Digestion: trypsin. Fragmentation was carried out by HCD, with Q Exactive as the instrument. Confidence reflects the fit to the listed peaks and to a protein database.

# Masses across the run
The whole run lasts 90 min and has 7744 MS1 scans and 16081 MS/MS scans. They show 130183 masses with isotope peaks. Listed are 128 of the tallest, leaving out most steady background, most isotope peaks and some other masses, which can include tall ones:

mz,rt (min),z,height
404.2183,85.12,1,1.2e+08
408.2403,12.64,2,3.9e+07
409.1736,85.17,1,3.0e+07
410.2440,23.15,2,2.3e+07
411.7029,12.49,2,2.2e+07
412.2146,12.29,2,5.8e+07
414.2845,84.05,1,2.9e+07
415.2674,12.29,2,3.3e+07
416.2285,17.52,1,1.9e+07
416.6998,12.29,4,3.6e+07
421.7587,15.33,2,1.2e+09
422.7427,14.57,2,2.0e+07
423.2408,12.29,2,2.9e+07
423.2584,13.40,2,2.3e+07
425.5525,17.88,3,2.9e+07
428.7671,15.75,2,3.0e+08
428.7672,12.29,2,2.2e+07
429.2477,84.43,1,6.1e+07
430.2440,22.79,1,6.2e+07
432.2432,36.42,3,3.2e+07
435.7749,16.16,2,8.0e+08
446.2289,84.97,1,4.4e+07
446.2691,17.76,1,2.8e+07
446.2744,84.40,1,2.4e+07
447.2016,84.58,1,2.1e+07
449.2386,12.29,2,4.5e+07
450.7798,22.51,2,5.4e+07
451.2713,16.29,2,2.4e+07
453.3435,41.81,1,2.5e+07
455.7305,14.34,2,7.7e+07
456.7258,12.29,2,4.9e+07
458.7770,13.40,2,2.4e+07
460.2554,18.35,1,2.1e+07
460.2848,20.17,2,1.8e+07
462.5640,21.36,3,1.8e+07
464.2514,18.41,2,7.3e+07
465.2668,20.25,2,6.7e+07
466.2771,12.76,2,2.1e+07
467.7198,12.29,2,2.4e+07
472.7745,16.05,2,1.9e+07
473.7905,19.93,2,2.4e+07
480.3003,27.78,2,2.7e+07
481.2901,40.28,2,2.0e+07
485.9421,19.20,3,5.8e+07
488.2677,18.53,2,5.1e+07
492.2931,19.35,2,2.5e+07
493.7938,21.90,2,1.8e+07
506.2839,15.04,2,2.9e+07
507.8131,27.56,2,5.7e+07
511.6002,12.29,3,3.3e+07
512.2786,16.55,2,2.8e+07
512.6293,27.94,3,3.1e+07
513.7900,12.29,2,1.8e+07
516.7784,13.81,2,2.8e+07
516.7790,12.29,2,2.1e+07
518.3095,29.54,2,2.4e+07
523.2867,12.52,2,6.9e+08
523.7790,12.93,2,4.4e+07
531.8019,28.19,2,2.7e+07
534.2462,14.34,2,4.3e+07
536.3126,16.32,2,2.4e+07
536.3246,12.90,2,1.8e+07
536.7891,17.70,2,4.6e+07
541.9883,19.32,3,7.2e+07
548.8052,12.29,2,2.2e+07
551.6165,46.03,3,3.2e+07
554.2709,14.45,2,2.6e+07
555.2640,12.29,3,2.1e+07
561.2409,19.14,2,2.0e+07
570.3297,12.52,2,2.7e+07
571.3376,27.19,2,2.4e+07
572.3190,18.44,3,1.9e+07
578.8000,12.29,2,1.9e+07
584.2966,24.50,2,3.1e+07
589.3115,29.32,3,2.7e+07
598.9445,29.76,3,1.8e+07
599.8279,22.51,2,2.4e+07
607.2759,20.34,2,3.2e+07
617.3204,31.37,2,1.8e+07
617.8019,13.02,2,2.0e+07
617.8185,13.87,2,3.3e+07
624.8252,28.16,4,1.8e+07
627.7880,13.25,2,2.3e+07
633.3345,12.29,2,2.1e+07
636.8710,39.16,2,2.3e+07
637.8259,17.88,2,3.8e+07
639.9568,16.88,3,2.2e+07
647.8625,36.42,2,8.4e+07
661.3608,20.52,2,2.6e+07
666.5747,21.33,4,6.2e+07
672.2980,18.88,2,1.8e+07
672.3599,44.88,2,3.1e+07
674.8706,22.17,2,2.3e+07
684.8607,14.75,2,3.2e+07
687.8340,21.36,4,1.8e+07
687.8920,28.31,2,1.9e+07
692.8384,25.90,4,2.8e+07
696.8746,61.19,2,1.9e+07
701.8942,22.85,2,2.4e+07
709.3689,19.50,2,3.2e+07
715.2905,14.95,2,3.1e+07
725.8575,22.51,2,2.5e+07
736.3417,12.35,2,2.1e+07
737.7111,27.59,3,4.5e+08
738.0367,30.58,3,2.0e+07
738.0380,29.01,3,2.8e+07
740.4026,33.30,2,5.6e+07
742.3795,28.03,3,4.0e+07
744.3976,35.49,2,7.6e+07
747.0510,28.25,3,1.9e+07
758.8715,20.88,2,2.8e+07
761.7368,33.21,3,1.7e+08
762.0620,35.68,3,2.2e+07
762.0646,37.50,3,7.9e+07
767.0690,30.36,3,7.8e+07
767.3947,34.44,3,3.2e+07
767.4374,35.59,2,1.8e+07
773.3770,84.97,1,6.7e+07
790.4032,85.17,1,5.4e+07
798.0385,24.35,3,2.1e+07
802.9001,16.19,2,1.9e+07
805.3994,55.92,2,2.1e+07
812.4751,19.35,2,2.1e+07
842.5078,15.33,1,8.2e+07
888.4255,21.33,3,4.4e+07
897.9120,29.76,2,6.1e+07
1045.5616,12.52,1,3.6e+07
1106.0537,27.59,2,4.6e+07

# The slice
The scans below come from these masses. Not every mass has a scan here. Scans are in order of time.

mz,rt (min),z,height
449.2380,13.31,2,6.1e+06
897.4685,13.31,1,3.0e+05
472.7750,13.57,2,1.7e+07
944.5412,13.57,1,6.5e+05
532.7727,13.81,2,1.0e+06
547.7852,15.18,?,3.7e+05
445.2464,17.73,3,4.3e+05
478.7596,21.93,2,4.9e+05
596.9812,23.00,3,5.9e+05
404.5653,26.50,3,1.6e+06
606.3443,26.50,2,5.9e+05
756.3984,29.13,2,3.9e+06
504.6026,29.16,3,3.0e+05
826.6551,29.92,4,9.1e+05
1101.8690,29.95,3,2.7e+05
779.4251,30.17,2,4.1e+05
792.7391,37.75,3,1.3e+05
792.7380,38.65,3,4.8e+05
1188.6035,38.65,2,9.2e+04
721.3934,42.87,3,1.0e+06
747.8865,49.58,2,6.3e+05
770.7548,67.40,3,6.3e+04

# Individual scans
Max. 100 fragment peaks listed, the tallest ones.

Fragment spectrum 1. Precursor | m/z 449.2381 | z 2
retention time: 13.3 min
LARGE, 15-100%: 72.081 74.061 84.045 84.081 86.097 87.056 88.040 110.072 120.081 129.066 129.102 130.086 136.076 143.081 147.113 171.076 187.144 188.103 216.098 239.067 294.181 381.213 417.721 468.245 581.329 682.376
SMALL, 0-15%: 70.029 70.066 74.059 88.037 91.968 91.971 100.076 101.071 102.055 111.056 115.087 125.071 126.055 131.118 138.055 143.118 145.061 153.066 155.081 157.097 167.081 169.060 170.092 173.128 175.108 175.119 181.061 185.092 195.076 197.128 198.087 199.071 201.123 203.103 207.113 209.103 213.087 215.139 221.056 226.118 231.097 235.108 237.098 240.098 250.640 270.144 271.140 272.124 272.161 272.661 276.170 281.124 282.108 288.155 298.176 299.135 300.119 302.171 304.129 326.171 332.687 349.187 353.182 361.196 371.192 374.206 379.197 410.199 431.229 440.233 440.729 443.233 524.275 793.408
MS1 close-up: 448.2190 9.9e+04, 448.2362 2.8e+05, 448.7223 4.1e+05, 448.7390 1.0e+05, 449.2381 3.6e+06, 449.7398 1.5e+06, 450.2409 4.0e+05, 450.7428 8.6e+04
Top candidate: NTTISSFK
Posterior probability: 99%
Assigned peaks:
mz,ion
74.061,immonium T
84.081,immonium K-17
86.097,immonium L/I
87.056,a(1)
120.081,immonium F
129.102,y(1)-18
130.086,y(1)-17
147.113,y(1)
173.128,internal IS-28
175.108,internal TT-28
185.092,internal TT-18
187.144,internal TI-28
188.103,a(2)
197.128,internal TI-18
198.087,b(2)-18
199.071,b(2)-17
201.123,internal IS
203.103,internal TT
207.113,internal SF-28
215.139,internal TI
216.098,b(2)
235.108,internal SF
270.144,internal ISS-18
276.170,y(2)-18
288.155,internal ISS
294.181,y(2)
299.135,b(3)-18
300.119,b(3)-17
302.171,internal TIS
332.687,y(6)-18^2
381.213,y(3)
440.233,precursor-18^2
468.245,y(4)
581.329,y(5)
682.376,y(6)

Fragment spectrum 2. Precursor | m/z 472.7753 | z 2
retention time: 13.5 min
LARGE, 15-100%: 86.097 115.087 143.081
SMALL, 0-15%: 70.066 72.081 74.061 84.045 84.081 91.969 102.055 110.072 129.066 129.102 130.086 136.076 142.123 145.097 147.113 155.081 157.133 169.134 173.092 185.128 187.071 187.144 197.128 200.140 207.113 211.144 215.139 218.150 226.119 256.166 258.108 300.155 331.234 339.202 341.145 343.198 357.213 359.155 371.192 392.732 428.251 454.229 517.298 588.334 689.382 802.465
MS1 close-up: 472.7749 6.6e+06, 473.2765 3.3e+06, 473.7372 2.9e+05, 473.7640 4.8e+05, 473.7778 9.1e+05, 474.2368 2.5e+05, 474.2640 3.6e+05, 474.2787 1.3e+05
Top candidate: AALTAGEIAK
Posterior probability: 99%
Assigned peaks:
mz,ion
74.061,immonium T
84.045,immonium E-18
84.081,immonium K-17
86.097,immonium L/I
102.055,immonium E
115.087,a(2)
129.066,internal AG
129.102,y(1)-18
130.086,y(1)-17
143.081,b(2)
145.097,internal TA-28
147.113,y(1)
155.081,internal TA-18
157.133,internal AL-28
173.092,internal TA
185.128,internal AL
187.071,internal GE
187.144,internal LT-28
197.128,internal LT-18
200.140,y(2)-18
215.139,internal LT
218.150,y(2)
256.166,b(3)
258.108,internal AGE
300.155,internal GEI
331.234,y(3)
339.202,b(4)-18
343.198,internal LTAG
357.213,b(4)
359.155,internal TAGE
371.192,internal AGEI
392.732,y(8)-18^2
428.251,b(5)
517.298,y(5)
588.334,y(6)
689.382,y(7)
802.465,y(8)

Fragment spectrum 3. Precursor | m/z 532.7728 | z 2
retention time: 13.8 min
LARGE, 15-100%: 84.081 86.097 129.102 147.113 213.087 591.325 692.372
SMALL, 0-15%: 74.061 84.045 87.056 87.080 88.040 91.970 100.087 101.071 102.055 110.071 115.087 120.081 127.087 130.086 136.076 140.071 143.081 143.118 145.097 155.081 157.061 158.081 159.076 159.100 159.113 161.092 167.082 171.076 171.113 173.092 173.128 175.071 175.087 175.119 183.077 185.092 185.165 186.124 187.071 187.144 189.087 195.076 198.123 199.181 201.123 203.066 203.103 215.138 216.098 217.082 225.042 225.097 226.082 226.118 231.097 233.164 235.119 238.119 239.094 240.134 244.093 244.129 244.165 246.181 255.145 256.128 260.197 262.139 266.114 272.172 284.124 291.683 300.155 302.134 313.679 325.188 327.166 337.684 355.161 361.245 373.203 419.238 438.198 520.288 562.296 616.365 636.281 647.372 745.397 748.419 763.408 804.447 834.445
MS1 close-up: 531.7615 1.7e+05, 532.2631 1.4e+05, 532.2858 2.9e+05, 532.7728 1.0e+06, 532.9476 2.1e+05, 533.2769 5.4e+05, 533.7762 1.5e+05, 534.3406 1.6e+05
Top candidate: ETAATATFPR
Posterior probability: 99%
Assigned peaks:
mz,ion
74.061,immonium T
84.045,immonium E-18
102.055,a(1)
120.081,immonium F
175.119,y(1)
203.103,a(2)
213.087,b(2)-18
226.118,internal TAA-18
231.097,b(2)
244.129,internal TAA
255.145,y(2)-17
272.172,y(2)
284.124,b(3)-18
302.134,b(3)
337.684,y(6)-18^2
355.161,b(4)-18
373.203,y(7)-18^2
419.238,y(3)
520.288,y(4)
591.325,y(5)
692.372,y(6)
745.397,y(7)-18
763.408,y(7)
834.445,y(8)

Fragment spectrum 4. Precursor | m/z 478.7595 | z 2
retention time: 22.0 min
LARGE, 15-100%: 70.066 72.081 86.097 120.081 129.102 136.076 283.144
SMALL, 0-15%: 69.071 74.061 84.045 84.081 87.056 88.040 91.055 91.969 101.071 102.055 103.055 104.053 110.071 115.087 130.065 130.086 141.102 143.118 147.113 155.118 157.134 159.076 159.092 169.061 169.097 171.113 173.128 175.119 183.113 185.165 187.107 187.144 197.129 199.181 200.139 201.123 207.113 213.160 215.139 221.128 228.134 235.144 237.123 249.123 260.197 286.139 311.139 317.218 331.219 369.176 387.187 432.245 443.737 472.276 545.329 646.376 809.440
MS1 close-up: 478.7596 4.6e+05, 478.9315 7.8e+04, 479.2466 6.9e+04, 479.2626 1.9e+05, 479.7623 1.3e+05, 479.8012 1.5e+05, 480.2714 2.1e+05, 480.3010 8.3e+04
Top candidate: FYTIDGIK
Posterior probability: 99%
Assigned peaks:
mz,ion
74.061,immonium T
84.081,immonium K-17
86.097,immonium L/I
88.040,immonium D
120.081,immonium F
129.102,y(1)-18
130.086,y(1)-17
136.076,immonium Y
143.118,internal GI-28
147.113,y(1)
171.113,internal GI
187.144,internal TI-28
197.129,internal TI-18
215.139,internal TI
260.197,y(2)
283.144,a(2)
286.139,internal IDG
311.139,b(2)
317.218,y(3)
387.187,internal TIDG
432.245,y(4)
545.329,y(5)
646.376,y(6)
809.440,y(7)

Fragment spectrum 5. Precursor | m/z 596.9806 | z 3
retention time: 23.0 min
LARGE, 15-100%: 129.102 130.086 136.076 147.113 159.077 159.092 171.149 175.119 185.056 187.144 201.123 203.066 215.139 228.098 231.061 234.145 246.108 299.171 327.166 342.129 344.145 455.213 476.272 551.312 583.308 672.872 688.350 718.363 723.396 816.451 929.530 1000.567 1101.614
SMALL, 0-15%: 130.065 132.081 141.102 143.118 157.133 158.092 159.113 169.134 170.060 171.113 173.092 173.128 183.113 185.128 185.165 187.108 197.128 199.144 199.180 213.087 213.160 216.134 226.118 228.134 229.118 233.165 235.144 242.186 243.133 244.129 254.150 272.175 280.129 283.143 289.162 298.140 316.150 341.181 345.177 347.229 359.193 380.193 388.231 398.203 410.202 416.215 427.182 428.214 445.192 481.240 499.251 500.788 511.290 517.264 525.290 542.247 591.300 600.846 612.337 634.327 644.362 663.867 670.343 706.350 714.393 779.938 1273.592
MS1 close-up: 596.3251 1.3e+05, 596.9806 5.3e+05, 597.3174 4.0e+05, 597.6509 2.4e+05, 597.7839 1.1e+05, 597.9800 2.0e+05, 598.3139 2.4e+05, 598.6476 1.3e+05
Top candidate: N(+0.98)DLTGSVTAIKPDELSK
Posterior probability: 98%
Assigned peaks:
mz,ion
129.102,y(1)-18
130.086,y(1)-17
147.113,y(1)
157.133,internal AI-28
159.077,internal TG
159.113,internal SV-28
173.092,internal TA
173.128,internal VT-28
183.113,internal VT-18
185.128,internal AI
187.108,internal SV
187.144,internal LT-28
197.128,internal LT-18
201.123,internal VT
203.066,a(2)
213.087,internal PD
215.139,internal LT
216.134,y(2)-18
226.118,internal GSV-18
228.098,internal TGS-18
229.118,internal DL
231.061,b(2)
234.145,y(2)
242.186,internal IK
243.133,internal EL
244.129,internal GSV
246.108,internal TGS
316.150,a(3)
341.181,internal KPD
342.129,internal PDE
344.145,b(3)
345.177,internal TGSV
347.229,y(3)
359.193,internal LTGS
427.182,b(4)-18
445.192,b(4)
455.213,internal PDEL
476.272,y(4)
500.788,y(9)^2
542.247,internal PDELS
551.312,y(10)^2
591.300,y(5)
600.846,y(11)^2
644.362,y(12)^2
663.867,y(13)-18^2
670.343,y(6)-18
672.872,y(13)^2
688.350,y(6)
714.393,y(14)-18^2
723.396,y(14)^2
779.938,y(15)^2
816.451,y(7)
929.530,y(8)
1000.567,y(9)
1101.614,y(10)

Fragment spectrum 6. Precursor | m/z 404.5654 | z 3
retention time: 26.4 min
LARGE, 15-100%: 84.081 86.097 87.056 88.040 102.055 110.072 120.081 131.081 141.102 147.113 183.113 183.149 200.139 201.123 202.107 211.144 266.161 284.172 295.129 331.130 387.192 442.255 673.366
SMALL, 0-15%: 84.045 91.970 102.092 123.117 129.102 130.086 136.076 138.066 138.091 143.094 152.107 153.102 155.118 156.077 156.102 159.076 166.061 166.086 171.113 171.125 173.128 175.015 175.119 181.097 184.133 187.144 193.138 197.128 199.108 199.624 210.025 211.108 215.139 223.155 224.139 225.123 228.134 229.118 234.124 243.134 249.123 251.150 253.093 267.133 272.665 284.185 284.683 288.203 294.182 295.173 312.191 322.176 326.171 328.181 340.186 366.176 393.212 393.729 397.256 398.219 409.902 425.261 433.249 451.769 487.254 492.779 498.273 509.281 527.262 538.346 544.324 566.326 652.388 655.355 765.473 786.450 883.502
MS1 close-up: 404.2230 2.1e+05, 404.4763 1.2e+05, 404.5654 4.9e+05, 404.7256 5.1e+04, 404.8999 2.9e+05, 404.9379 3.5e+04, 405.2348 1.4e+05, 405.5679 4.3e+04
Top candidate: NLTPLEFLHK
Posterior probability: 99%
Assigned peaks:
mz,ion
84.045,immonium E-18
84.081,immonium K-17
86.097,immonium L/I
87.056,a(1)
102.055,immonium E
110.072,immonium H
120.081,immonium F
129.102,y(1)-18
130.086,y(1)-17
147.113,y(1)
200.139,a(2)
211.108,b(2)-17
228.134,b(2)
266.161,y(2)-18
272.665,y(4)^2
284.172,y(2)
294.182,internal LTP-18
295.173,y(7)^3
312.191,internal LTP
322.176,internal PLE-18
328.181,y(5)-18^2
340.186,internal PLE
393.729,y(6)^2
397.256,y(3)
398.219,internal FLH
433.249,y(7)-18^2
442.255,y(7)^2
487.254,internal PLEF
492.779,y(8)^2
527.262,internal EFLH
544.324,y(4)
655.355,y(5)-18
673.366,y(5)
786.450,y(6)
883.502,y(7)

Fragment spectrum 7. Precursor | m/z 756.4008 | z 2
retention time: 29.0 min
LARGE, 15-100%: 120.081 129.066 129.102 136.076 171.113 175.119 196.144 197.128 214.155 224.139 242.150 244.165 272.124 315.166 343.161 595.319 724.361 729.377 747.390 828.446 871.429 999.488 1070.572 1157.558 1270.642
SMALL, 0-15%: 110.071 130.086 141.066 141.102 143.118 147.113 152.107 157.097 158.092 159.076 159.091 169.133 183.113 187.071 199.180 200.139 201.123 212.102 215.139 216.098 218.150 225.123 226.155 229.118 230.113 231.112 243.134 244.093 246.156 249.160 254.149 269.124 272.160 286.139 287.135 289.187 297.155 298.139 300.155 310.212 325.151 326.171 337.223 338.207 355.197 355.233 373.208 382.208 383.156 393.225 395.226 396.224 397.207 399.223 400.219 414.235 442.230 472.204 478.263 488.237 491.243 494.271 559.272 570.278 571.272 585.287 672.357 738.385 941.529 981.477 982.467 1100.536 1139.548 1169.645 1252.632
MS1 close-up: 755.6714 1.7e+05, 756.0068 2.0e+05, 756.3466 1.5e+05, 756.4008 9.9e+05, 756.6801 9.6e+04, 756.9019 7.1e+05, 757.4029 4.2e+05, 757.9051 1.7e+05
Top candidate: QIIGTQFETTFAR
Posterior probability: 99%
Assigned peaks:
mz,ion
120.081,immonium F
141.066,internal GT-18
143.118,internal IG-28
158.092,y(1)-17
159.076,internal GT
171.113,internal IG
175.119,y(1)
212.102,internal TQ-18
214.155,a(2)
224.139,b(2)-18
225.123,b(2)-17
230.113,internal TQ
242.150,b(2)
246.156,y(2)
254.149,internal IGT-18
269.124,internal GTQ-18
272.160,internal IGT
287.135,internal GTQ
337.223,b(3)-18
338.207,b(3)-17
355.233,b(3)
393.225,y(3)
395.226,b(4)-17
400.219,internal IGTQ
491.243,y(8)-18^2
494.271,y(4)
570.278,y(10)-18^2
595.319,y(5)
724.361,y(6)
747.390,precursor-18^2
871.429,y(7)
981.477,y(8)-18
982.467,y(8)-17
999.488,y(8)
1100.536,y(9)
1139.548,y(10)-18
1157.558,y(10)
1252.632,y(11)-18
1270.642,y(11)

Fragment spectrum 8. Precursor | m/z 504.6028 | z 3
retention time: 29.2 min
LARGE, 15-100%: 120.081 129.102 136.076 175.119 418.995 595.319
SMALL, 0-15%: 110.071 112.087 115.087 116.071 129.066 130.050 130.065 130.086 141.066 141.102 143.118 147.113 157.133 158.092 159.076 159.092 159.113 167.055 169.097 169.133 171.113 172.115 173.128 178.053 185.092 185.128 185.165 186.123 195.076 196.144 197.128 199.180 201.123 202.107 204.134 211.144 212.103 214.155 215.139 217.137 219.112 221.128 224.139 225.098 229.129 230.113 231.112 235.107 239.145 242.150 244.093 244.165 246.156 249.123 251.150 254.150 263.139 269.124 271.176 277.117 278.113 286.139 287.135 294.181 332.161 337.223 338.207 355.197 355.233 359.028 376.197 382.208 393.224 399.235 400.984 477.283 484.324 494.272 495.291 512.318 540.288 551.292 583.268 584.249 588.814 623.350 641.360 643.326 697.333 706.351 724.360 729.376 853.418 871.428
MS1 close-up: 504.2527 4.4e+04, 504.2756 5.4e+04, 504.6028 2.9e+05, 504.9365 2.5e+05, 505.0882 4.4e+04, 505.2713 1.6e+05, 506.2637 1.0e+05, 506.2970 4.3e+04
Same neutral mass as scan 7, in a different charge state and at about the same time. The peaks in common include scan 7's b(3), y(1), y(2), y(3), y(4), y(5), y(6) and y(7).
Top candidate: QIIGTQFETTFAR
Posterior probability: 99%
Assigned peaks:
mz,ion
112.087,immonium R-17
120.081,immonium F
141.066,internal GT-18
143.118,internal IG-28
158.092,y(1)-17
159.076,internal GT
171.113,internal IG
175.119,y(1)
212.103,internal TQ-18
214.155,a(2)
219.112,internal FA
221.128,internal TF-28
224.139,b(2)-18
229.129,y(2)-17
230.113,internal TQ
231.112,internal TF-18
242.150,b(2)
246.156,y(2)
249.123,internal TF
269.124,internal GTQ-18
277.117,internal FE
287.135,internal GTQ
337.223,b(3)-18
338.207,b(3)-17
355.233,b(3)
376.197,y(3)-17
393.224,y(3)
494.272,y(4)
495.291,b(5)-18
595.319,y(5)
623.350,b(6)-18
641.360,b(6)
706.351,y(6)-18
724.360,y(6)
853.418,y(7)-18
871.428,y(7)

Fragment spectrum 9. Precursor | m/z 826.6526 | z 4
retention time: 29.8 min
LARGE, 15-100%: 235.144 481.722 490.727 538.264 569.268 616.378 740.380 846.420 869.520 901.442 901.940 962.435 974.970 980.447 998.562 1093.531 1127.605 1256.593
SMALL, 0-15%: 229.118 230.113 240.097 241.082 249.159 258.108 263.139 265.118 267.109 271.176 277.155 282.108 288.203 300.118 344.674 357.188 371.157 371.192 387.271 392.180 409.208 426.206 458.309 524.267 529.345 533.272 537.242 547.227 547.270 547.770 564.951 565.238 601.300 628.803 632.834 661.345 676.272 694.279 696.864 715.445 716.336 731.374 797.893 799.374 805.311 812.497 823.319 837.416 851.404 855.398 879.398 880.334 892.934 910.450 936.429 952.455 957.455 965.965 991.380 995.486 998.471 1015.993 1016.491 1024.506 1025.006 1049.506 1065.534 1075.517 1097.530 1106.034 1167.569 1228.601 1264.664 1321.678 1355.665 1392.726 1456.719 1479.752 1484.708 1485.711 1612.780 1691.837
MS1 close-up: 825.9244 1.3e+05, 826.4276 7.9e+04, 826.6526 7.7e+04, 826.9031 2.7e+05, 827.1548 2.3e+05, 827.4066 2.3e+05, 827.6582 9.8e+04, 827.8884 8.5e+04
Top candidate: AERPDFYTIYVEQPDSAGHEEGPVSAAVIR
Posterior probability: 99%
Assigned peaks:
mz,ion
229.118,internal VE
230.113,internal SAA
235.144,internal YV-28
240.097,internal EQ-18
249.159,internal IY-28
258.108,internal EQ
263.139,internal YV
265.118,internal YT
267.109,internal HE
271.176,y(2)-17
277.155,internal IY
282.108,internal PDS-18
288.203,y(2)
300.118,internal PDS
357.188,b(3)
371.157,internal PDSA
387.271,y(3)
392.180,internal YVE
458.309,y(4)
481.722,b(8)-18^2
490.727,b(8)^2
529.345,y(5)
538.264,b(9)-18^2
547.270,b(9)^2
565.238,internal PDSAGH
569.268,b(5)
616.378,y(6)
628.803,b(10)^2
632.834,y(12)^2
661.345,y(13)^2
696.864,y(14)^2
715.445,y(7)
716.336,b(6)
731.374,y(15)-18^2
740.380,y(15)^2
797.893,y(16)^2
812.497,y(8)
837.416,y(17)-18^2
846.420,y(17)^2
851.404,a(7)
869.520,y(9)
879.398,b(7)
901.442,y(18)-18^2
901.940,y(18)-17^2
910.450,y(18)^2
952.455,a(8)
962.435,b(8)-18
965.965,y(19)-18^2
974.970,y(19)^2
980.447,b(8)
998.562,y(10)
1015.993,y(20)-17^2
1016.491,y(20)-17^2 M+1
1024.506,y(20)^2
1025.006,y(20)^2 M+1
1065.534,a(9)
1075.517,b(9)-18
1093.531,b(9)
1097.530,y(21)-17^2
1106.034,y(21)^2
1127.605,y(11)
1228.601,a(10)
1256.593,b(10)
1264.664,y(12)
1321.678,y(13)
1355.665,b(11)
1392.726,y(14)
1456.719,a(12)
1479.752,y(15)
1484.708,b(12)
1485.711,b(12) M+1
1691.837,y(17)

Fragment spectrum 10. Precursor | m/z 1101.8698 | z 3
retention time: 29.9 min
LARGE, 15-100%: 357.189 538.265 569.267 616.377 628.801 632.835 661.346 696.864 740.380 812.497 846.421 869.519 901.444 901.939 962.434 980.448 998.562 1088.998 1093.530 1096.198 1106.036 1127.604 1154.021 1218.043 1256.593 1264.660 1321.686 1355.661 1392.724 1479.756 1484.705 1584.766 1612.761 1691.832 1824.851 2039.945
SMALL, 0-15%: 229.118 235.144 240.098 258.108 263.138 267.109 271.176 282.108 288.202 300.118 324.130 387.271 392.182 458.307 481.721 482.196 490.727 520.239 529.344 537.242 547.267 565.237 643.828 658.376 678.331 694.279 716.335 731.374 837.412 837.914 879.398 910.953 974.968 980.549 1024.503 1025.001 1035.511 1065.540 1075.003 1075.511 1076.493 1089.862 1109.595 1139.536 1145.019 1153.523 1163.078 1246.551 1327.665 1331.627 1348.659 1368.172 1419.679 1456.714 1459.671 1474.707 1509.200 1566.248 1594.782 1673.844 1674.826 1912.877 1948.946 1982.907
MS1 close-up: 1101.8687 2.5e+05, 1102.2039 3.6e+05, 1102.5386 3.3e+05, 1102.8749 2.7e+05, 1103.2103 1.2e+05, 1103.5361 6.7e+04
The same neutral mass as scan 9, in a different charge state and at about the same time. Shared peaks include that scan's y(14)^2, y(15), y(15)^2, y(17), y(17)^2, y(19)^2, y(20)^2 and y(21)^2.
Top candidate: AERPDFYTIYVEQPDSAGHEEGPVSAAVIR
Posterior probability: 99%
Assigned peaks:
mz,ion
229.118,internal VE
235.144,internal YV-28
240.098,internal EQ-18
258.108,internal EQ
263.138,internal YV
267.109,internal HE
271.176,y(2)-17
282.108,internal PDS-18
288.202,y(2)
300.118,internal PDS
324.130,internal GHE
357.189,b(3)
387.271,y(3)
392.182,internal YVE
458.307,y(4)
481.721,b(8)-18^2
490.727,b(8)^2
520.239,internal YVEQ
529.344,y(5)
538.265,b(9)-18^2
547.267,b(9)^2
565.237,internal PDSAGH
569.267,b(5)
616.377,y(6)
628.801,b(10)^2
632.835,y(12)^2
661.346,y(13)^2
678.331,b(11)^2
696.864,y(14)^2
716.335,b(6)
731.374,y(15)-18^2
740.380,y(15)^2
812.497,y(8)
837.412,y(17)-18^2
837.914,y(17)-17^2
846.421,y(17)^2
869.519,y(9)
879.398,b(7)
901.444,y(18)-18^2
901.939,y(18)-17^2
962.434,b(8)-18
974.968,y(19)^2
980.448,b(8)
980.549,y(10)-18
998.562,y(10)
1024.503,y(20)^2
1025.001,y(20)^2 M+1
1065.540,a(9)
1075.511,b(9)-18
1088.998,b(19)^2
1093.530,b(9)
1096.198,precursor-17^3
1106.036,y(21)^2
1109.595,y(11)-18
1127.604,y(11)
1153.523,b(20)^2
1154.021,b(20)^2 M+1
1218.043,b(21)^2
1246.551,b(22)^2
1256.593,b(10)
1264.660,y(12)
1321.686,y(13)
1327.665,a(11)
1355.661,b(11)
1368.172,y(25)^2
1392.724,y(14)
1456.714,a(12)
1479.756,y(15)
1484.705,b(12)
1584.766,a(13)
1594.782,y(16)
1612.761,b(13)
1691.832,y(17)
1824.851,b(15)
1948.946,y(19)
1982.907,b(17)
2039.945,b(18)

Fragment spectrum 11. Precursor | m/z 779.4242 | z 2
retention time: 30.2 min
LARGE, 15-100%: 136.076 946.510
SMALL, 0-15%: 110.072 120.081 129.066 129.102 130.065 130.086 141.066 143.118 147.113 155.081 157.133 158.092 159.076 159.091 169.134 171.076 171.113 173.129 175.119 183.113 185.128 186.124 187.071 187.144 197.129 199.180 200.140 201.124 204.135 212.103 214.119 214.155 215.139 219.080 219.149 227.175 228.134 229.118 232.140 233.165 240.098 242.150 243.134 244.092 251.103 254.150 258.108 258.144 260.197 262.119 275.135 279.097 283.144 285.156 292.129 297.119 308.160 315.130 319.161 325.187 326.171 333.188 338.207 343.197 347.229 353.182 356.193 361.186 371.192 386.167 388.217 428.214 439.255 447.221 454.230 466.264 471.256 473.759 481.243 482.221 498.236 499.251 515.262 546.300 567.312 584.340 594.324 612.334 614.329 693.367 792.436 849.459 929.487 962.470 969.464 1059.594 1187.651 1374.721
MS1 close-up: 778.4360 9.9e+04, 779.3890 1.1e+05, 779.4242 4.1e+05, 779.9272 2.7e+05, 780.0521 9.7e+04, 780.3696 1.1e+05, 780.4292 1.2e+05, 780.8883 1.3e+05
Top candidate: VAGE(+14.02)QLPGVFNVSAR
Posterior probability: 70%
Assigned peaks:
mz,ion
120.081,immonium F
129.066,internal AG
141.066,internal SA-18
143.118,a(2)
155.081,internal PG
158.092,y(1)-17
159.076,internal SA
171.113,b(2)
175.119,y(1)
186.124,internal NV-28
200.140,a(3)
214.119,internal NV
214.155,internal QL-28
228.134,b(3)
242.150,internal QL
254.150,internal PGV
258.144,internal VSA
262.119,internal FN
333.188,y(3)
343.197,a(4)
353.182,b(4)-18
361.186,internal VFN
371.192,b(4)
471.256,a(5)
473.759,y(9)^2
481.243,b(5)-18
482.221,b(5)-17
499.251,b(5)
515.262,internal PGVFN
546.300,y(5)
584.340,a(6)
594.324,y(11)^2
612.334,b(6)
614.329,internal PGVFNV
693.367,y(6)
792.436,y(7)
849.459,y(8)
929.487,y(9)-17
946.510,y(9)
1059.594,y(10)
1187.651,y(11)

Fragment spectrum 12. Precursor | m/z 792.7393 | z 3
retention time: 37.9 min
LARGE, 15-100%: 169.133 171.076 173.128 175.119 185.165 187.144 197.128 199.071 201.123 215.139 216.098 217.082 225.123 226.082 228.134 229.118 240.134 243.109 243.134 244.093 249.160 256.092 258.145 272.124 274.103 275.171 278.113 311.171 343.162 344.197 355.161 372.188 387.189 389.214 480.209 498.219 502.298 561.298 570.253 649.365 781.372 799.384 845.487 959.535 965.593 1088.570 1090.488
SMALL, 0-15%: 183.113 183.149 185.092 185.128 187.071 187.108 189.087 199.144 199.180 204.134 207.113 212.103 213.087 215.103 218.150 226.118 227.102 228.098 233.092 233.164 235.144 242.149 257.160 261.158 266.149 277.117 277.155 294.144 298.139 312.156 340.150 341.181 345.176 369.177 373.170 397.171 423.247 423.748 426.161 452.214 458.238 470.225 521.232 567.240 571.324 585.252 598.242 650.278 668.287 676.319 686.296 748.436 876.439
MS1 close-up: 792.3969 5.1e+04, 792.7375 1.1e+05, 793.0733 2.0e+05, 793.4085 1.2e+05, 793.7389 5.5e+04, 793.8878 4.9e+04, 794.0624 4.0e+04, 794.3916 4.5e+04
Top candidate: EIN(+0.98)GTSTITGDVVENPVFINQK
Posterior probability: 90%
Assigned peaks:
mz,ion
215.139,a(2)
225.123,b(2)-18
243.134,b(2)
256.092,internal N(+0.98)GT-18
257.160,y(2)-18
258.145,y(2)-17
272.124,internal GDV
274.103,internal N(+0.98)GT
275.171,y(2)
311.171,internal NPV
340.150,b(3)-18
343.162,internal VEN
344.197,internal PVF
372.188,y(3)-17
373.170,internal TGDV
387.189,internal IN(+0.98)GT
389.214,y(3)
397.171,b(4)-18
423.247,y(7)^2
458.238,internal NPVF
498.219,b(5)-18
502.298,y(4)
571.324,internal PVFIN
585.252,b(6)-18
649.365,y(5)
686.296,b(7)-18
748.436,y(6)
799.384,b(8)-18
845.487,y(7)
959.535,y(8)
1088.570,y(9)
1090.488,b(11)

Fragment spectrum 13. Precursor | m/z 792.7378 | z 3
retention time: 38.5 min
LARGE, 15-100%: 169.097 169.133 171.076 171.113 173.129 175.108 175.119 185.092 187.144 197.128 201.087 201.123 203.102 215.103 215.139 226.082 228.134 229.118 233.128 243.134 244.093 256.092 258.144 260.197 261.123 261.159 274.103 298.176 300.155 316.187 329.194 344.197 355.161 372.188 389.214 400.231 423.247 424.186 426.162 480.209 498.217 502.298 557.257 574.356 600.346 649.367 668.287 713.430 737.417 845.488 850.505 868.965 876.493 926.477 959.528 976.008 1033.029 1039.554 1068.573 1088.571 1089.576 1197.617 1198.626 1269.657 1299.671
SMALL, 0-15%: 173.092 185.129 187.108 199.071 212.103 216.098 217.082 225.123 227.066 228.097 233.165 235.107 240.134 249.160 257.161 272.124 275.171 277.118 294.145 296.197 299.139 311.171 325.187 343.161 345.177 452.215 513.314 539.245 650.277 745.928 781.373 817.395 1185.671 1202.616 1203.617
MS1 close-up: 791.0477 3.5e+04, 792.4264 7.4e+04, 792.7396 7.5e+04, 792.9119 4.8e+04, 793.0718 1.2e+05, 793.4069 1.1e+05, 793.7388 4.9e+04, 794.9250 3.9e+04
The same precursor as scan 12. Shared peaks include that scan's y(2), y(3), y(4), y(5), y(7), y(7)^2, y(8) and y(9).
Top candidate: EIN(+0.98)GTSTITGDVVENPVFINQK
Posterior probability: 90%
Assigned peaks:
mz,ion
215.139,a(2)
225.123,b(2)-18
243.134,b(2)
256.092,internal N(+0.98)GT-18
257.161,y(2)-18
258.144,y(2)-17
272.124,internal GDV
274.103,internal N(+0.98)GT
275.171,y(2)
298.176,internal TIT-18
311.171,internal NPV
316.187,internal TIT
325.187,y(5)^2
343.161,internal VEN
344.197,internal PVF
372.188,y(3)-17
389.214,y(3)
423.247,y(7)^2
498.217,b(5)-18
502.298,y(4)
649.367,y(5)
817.395,b(8)
845.488,y(7)
959.528,y(8)
1088.571,y(9)

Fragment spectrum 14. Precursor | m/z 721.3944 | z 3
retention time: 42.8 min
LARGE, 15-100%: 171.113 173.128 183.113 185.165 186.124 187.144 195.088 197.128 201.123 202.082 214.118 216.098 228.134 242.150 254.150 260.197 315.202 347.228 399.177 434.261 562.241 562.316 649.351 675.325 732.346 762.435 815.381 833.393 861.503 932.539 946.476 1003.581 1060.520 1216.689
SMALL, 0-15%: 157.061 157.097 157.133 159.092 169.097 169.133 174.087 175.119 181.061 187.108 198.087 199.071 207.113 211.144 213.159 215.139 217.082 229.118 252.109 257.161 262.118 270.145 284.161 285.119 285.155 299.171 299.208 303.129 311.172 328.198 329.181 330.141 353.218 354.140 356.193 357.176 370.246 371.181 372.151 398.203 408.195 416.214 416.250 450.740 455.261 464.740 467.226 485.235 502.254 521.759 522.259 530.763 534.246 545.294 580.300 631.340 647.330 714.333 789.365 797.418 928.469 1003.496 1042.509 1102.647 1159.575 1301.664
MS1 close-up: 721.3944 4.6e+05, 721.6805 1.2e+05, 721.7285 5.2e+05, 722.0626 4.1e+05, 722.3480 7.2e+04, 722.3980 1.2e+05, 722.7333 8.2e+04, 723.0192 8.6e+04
Top candidate: HGGFYLGTIGGVAAVLSQSSIK
Posterior probability: 99%
Assigned peaks:
mz,ion
157.097,internal GV
171.113,internal LG
173.128,internal LS-28
183.113,internal LS-18
185.165,internal VL-28
187.144,internal TI-28
195.088,b(2)
197.128,internal TI-18
198.087,internal SQ-18
201.123,internal LS
213.159,internal VL
214.118,internal GGV
215.139,internal TI
216.098,internal SQ
228.134,internal IGG
242.150,internal VAA
252.109,b(3)
260.197,y(2)
262.118,internal GGF
285.119,internal SQS-18
285.155,internal GGVA
299.171,internal GVAA
303.129,internal SQS
311.172,internal LSQ-18
329.181,internal LSQ
347.228,y(3)
371.181,a(4)
399.177,b(4)
408.195,b(8)-18^2
416.214,internal LSQS
416.250,y(4)-18
434.261,y(4)
464.740,b(9)-18^2
502.254,b(10)^2
521.759,b(11)-18^2
522.259,b(11)-18^2 M+1
530.763,b(11)^2
534.246,a(5)
545.294,y(5)-17
562.241,b(5)
562.316,y(5)
580.300,b(12)^2
631.340,y(6)-18
647.330,a(6)
649.351,y(6)
675.325,b(6)
714.333,b(7)-18
732.346,b(7)
762.435,y(7)
815.381,b(8)-18
833.393,b(8)
861.503,y(8)
928.469,b(9)-18
932.539,y(9)
946.476,b(9)
1003.496,b(10)
1003.581,y(10)
1042.509,b(11)-18
1060.520,b(11)
1102.647,y(11)
1216.689,y(13)
1301.664,b(14)

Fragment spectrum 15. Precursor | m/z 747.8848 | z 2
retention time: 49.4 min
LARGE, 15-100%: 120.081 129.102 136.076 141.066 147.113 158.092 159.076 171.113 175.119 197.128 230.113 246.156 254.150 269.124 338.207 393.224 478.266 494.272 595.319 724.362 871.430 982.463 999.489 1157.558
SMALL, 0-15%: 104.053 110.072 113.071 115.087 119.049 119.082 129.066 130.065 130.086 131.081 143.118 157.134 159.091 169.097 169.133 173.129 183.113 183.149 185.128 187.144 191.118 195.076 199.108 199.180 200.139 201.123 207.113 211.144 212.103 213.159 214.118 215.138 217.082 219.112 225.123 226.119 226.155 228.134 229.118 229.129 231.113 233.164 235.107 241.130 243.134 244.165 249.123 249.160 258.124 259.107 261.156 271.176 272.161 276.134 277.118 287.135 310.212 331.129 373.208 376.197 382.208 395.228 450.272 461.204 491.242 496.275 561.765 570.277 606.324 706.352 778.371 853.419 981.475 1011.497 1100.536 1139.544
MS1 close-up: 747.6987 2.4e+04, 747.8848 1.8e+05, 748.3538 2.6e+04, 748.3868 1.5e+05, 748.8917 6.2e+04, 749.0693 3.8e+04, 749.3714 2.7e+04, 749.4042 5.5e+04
Against scan 8, this peptide measures about 17.03 Da lighter. Shared peaks include that scan's y(1), y(2), y(3), y(4), y(5), y(6) and y(7). Moved by the same mass: scan 8's b(2) to 225.123, b(3) to 338.207.
Top candidate: (-17.03)-QIIGTQFETTFAR
Posterior probability: 99%
Assigned peaks:
mz,ion
120.081,immonium F
131.081,internal GT-28
141.066,internal GT-18
143.118,internal IG-28
158.092,y(1)-17
159.076,internal GT
171.113,internal IG
175.119,y(1)
191.118,internal FA-28
197.128,a(2)
207.113,b(2)-18
212.103,internal TQ-18
219.112,internal FA
225.123,b(2)
229.129,y(2)-17
230.113,internal TQ
231.113,internal TF-18
246.156,y(2)
249.123,internal TF
254.150,internal IGT-18
259.107,internal FE-18
269.124,internal GTQ-18
272.161,internal IGT
276.134,internal QF
277.118,internal FE
287.135,internal GTQ
310.212,a(3)
338.207,b(3)
376.197,y(3)-17
393.224,y(3)
395.228,b(4)
478.266,b(5)-18
491.242,y(8)-18^2
494.272,y(4)
496.275,b(5)
570.277,y(10)-18^2
595.319,y(5)
606.324,b(6)-18
706.352,y(6)-18
724.362,y(6)
853.419,y(7)-18
871.430,y(7)
981.475,y(8)-18
982.463,y(8)-17
999.489,y(8)
1100.536,y(9)
1139.544,y(10)-18
1157.558,y(10)

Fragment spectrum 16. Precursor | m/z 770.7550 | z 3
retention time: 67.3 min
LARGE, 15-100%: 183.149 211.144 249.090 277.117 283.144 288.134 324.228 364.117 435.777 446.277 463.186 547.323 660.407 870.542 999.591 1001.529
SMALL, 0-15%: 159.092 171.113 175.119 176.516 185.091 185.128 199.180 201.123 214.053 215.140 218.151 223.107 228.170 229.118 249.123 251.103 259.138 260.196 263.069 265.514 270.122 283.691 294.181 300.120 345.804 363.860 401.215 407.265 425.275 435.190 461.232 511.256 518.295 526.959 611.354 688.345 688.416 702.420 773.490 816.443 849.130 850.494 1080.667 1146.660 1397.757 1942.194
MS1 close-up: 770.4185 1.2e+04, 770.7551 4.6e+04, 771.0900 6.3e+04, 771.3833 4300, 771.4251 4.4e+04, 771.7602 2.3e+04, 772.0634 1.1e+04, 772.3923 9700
Top candidate: TM(+15.99)DVKPLLSYFEPLLTWLK
Posterior probability: 99%
Assigned peaks:
mz,ion
159.092,immonium W
183.149,internal PL-28
185.091,b(2)-64
201.123,internal LS
211.144,internal PL
215.140,internal LT
223.107,internal SY-28
228.170,internal VK
249.090,b(2)
249.123,internal FE-28
251.103,internal SY
260.196,y(2)
263.069,internal M(+15.99)D
270.122,internal TW-18
277.117,internal FE
288.134,internal TW
300.120,b(3)-64
324.228,internal PLL
364.117,b(3)
401.215,b(7)^2
425.275,internal PLLT
435.190,a(4)
435.777,y(7)^2
446.277,y(3)
463.186,b(4)
511.256,internal LSYF
547.323,y(4)
611.354,internal PLLTW
660.407,y(5)
773.490,y(6)
870.542,y(7)
999.591,y(8)
1001.529,b(9)
1146.660,y(9)

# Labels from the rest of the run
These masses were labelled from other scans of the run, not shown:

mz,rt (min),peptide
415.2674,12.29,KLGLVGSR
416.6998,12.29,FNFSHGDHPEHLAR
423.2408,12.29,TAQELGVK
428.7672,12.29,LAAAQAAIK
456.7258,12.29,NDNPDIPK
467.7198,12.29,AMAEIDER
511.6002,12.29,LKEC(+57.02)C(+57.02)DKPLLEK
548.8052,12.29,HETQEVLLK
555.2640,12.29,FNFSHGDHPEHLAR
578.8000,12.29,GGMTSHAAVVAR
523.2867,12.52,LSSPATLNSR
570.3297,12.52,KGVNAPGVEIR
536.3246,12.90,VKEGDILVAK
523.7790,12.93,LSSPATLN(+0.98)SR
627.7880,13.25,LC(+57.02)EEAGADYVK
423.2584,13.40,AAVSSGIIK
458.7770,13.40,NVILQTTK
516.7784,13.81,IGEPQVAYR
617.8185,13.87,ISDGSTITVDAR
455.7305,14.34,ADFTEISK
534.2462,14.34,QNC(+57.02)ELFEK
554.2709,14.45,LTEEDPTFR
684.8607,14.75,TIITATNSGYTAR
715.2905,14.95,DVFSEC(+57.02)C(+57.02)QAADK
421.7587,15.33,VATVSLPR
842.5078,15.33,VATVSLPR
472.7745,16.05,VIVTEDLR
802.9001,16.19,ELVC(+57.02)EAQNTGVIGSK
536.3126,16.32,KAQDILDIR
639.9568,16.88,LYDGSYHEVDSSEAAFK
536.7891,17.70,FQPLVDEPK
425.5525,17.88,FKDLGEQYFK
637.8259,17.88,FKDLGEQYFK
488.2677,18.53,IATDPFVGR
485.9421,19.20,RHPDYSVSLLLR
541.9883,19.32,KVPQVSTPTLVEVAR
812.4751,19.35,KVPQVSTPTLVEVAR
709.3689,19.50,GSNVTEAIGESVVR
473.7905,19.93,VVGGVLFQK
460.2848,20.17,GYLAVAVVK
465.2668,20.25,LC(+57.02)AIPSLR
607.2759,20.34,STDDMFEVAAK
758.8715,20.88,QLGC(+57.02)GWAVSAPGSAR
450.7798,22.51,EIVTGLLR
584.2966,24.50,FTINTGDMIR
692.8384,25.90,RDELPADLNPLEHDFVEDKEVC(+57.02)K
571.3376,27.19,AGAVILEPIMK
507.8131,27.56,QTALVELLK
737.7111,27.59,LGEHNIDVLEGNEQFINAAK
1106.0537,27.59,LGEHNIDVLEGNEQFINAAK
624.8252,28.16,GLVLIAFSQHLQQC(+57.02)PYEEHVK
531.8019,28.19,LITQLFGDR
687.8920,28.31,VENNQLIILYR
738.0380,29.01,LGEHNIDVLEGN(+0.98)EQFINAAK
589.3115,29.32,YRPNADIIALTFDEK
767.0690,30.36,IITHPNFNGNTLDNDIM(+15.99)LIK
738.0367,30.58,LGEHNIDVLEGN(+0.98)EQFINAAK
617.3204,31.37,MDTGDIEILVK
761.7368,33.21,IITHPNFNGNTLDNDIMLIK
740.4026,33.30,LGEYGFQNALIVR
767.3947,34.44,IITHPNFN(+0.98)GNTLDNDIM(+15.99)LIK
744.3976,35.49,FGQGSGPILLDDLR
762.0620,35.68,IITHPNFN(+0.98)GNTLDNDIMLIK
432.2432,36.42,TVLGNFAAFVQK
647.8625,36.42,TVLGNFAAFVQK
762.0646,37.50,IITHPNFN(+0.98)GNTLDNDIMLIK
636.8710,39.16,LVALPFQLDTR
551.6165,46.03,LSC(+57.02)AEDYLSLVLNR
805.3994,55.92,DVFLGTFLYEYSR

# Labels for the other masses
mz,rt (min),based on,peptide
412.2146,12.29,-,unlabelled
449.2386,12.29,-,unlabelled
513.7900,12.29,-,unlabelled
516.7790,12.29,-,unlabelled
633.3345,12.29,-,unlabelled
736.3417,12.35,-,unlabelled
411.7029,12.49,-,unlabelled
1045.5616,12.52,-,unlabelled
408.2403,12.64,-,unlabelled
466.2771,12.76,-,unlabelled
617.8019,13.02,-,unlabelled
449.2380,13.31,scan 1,NTTISSFK
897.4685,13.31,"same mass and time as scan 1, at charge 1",NTTISSFK
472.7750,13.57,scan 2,AALTAGEIAK
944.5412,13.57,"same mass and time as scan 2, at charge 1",AALTAGEIAK
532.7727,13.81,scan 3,ETAATATFPR
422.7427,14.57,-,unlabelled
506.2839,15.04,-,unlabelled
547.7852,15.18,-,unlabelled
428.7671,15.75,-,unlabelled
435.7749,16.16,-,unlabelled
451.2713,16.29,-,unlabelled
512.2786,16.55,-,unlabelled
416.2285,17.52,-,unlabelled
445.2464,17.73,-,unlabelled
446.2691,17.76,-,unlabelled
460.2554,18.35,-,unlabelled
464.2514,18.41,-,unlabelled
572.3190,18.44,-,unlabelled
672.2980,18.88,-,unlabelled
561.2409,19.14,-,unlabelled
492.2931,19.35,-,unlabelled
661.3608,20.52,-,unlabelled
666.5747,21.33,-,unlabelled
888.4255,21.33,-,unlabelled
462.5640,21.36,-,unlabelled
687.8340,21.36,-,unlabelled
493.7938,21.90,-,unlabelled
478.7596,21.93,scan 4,FYTIDGIK
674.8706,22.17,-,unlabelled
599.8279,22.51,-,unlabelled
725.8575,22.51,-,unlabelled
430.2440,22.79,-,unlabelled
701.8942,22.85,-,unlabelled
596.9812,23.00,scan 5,N(+0.98)DLTGSVTAIKPDELSK
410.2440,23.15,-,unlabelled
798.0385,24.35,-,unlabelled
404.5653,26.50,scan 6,NLTPLEFLHK
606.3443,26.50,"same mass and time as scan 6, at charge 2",NLTPLEFLHK
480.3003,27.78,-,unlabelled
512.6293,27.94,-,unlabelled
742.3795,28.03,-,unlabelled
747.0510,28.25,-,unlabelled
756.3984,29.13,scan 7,QIIGTQFETTFAR
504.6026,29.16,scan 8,QIIGTQFETTFAR
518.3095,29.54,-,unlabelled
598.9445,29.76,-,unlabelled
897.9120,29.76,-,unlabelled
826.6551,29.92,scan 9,AERPDFYTIYVEQPDSAGHEEGPVSAAVIR
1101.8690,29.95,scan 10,AERPDFYTIYVEQPDSAGHEEGPVSAAVIR
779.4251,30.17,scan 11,VAGE(+14.02)QLPGVFNVSAR (uncertain)
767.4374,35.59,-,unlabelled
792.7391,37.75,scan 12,EIN(+0.98)GTSTITGDVVENPVFINQK
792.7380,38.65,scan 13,EIN(+0.98)GTSTITGDVVENPVFINQK
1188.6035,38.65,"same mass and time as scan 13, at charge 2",EIN(+0.98)GTSTITGDVVENPVFINQK
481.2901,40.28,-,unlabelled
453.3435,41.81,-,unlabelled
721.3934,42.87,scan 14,HGGFYLGTIGGVAAVLSQSSIK
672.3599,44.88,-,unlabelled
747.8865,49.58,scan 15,(-17.03)-QIIGTQFETTFAR
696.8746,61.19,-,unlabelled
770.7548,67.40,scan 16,TM(+15.99)DVKPLLSYFEPLLTWLK
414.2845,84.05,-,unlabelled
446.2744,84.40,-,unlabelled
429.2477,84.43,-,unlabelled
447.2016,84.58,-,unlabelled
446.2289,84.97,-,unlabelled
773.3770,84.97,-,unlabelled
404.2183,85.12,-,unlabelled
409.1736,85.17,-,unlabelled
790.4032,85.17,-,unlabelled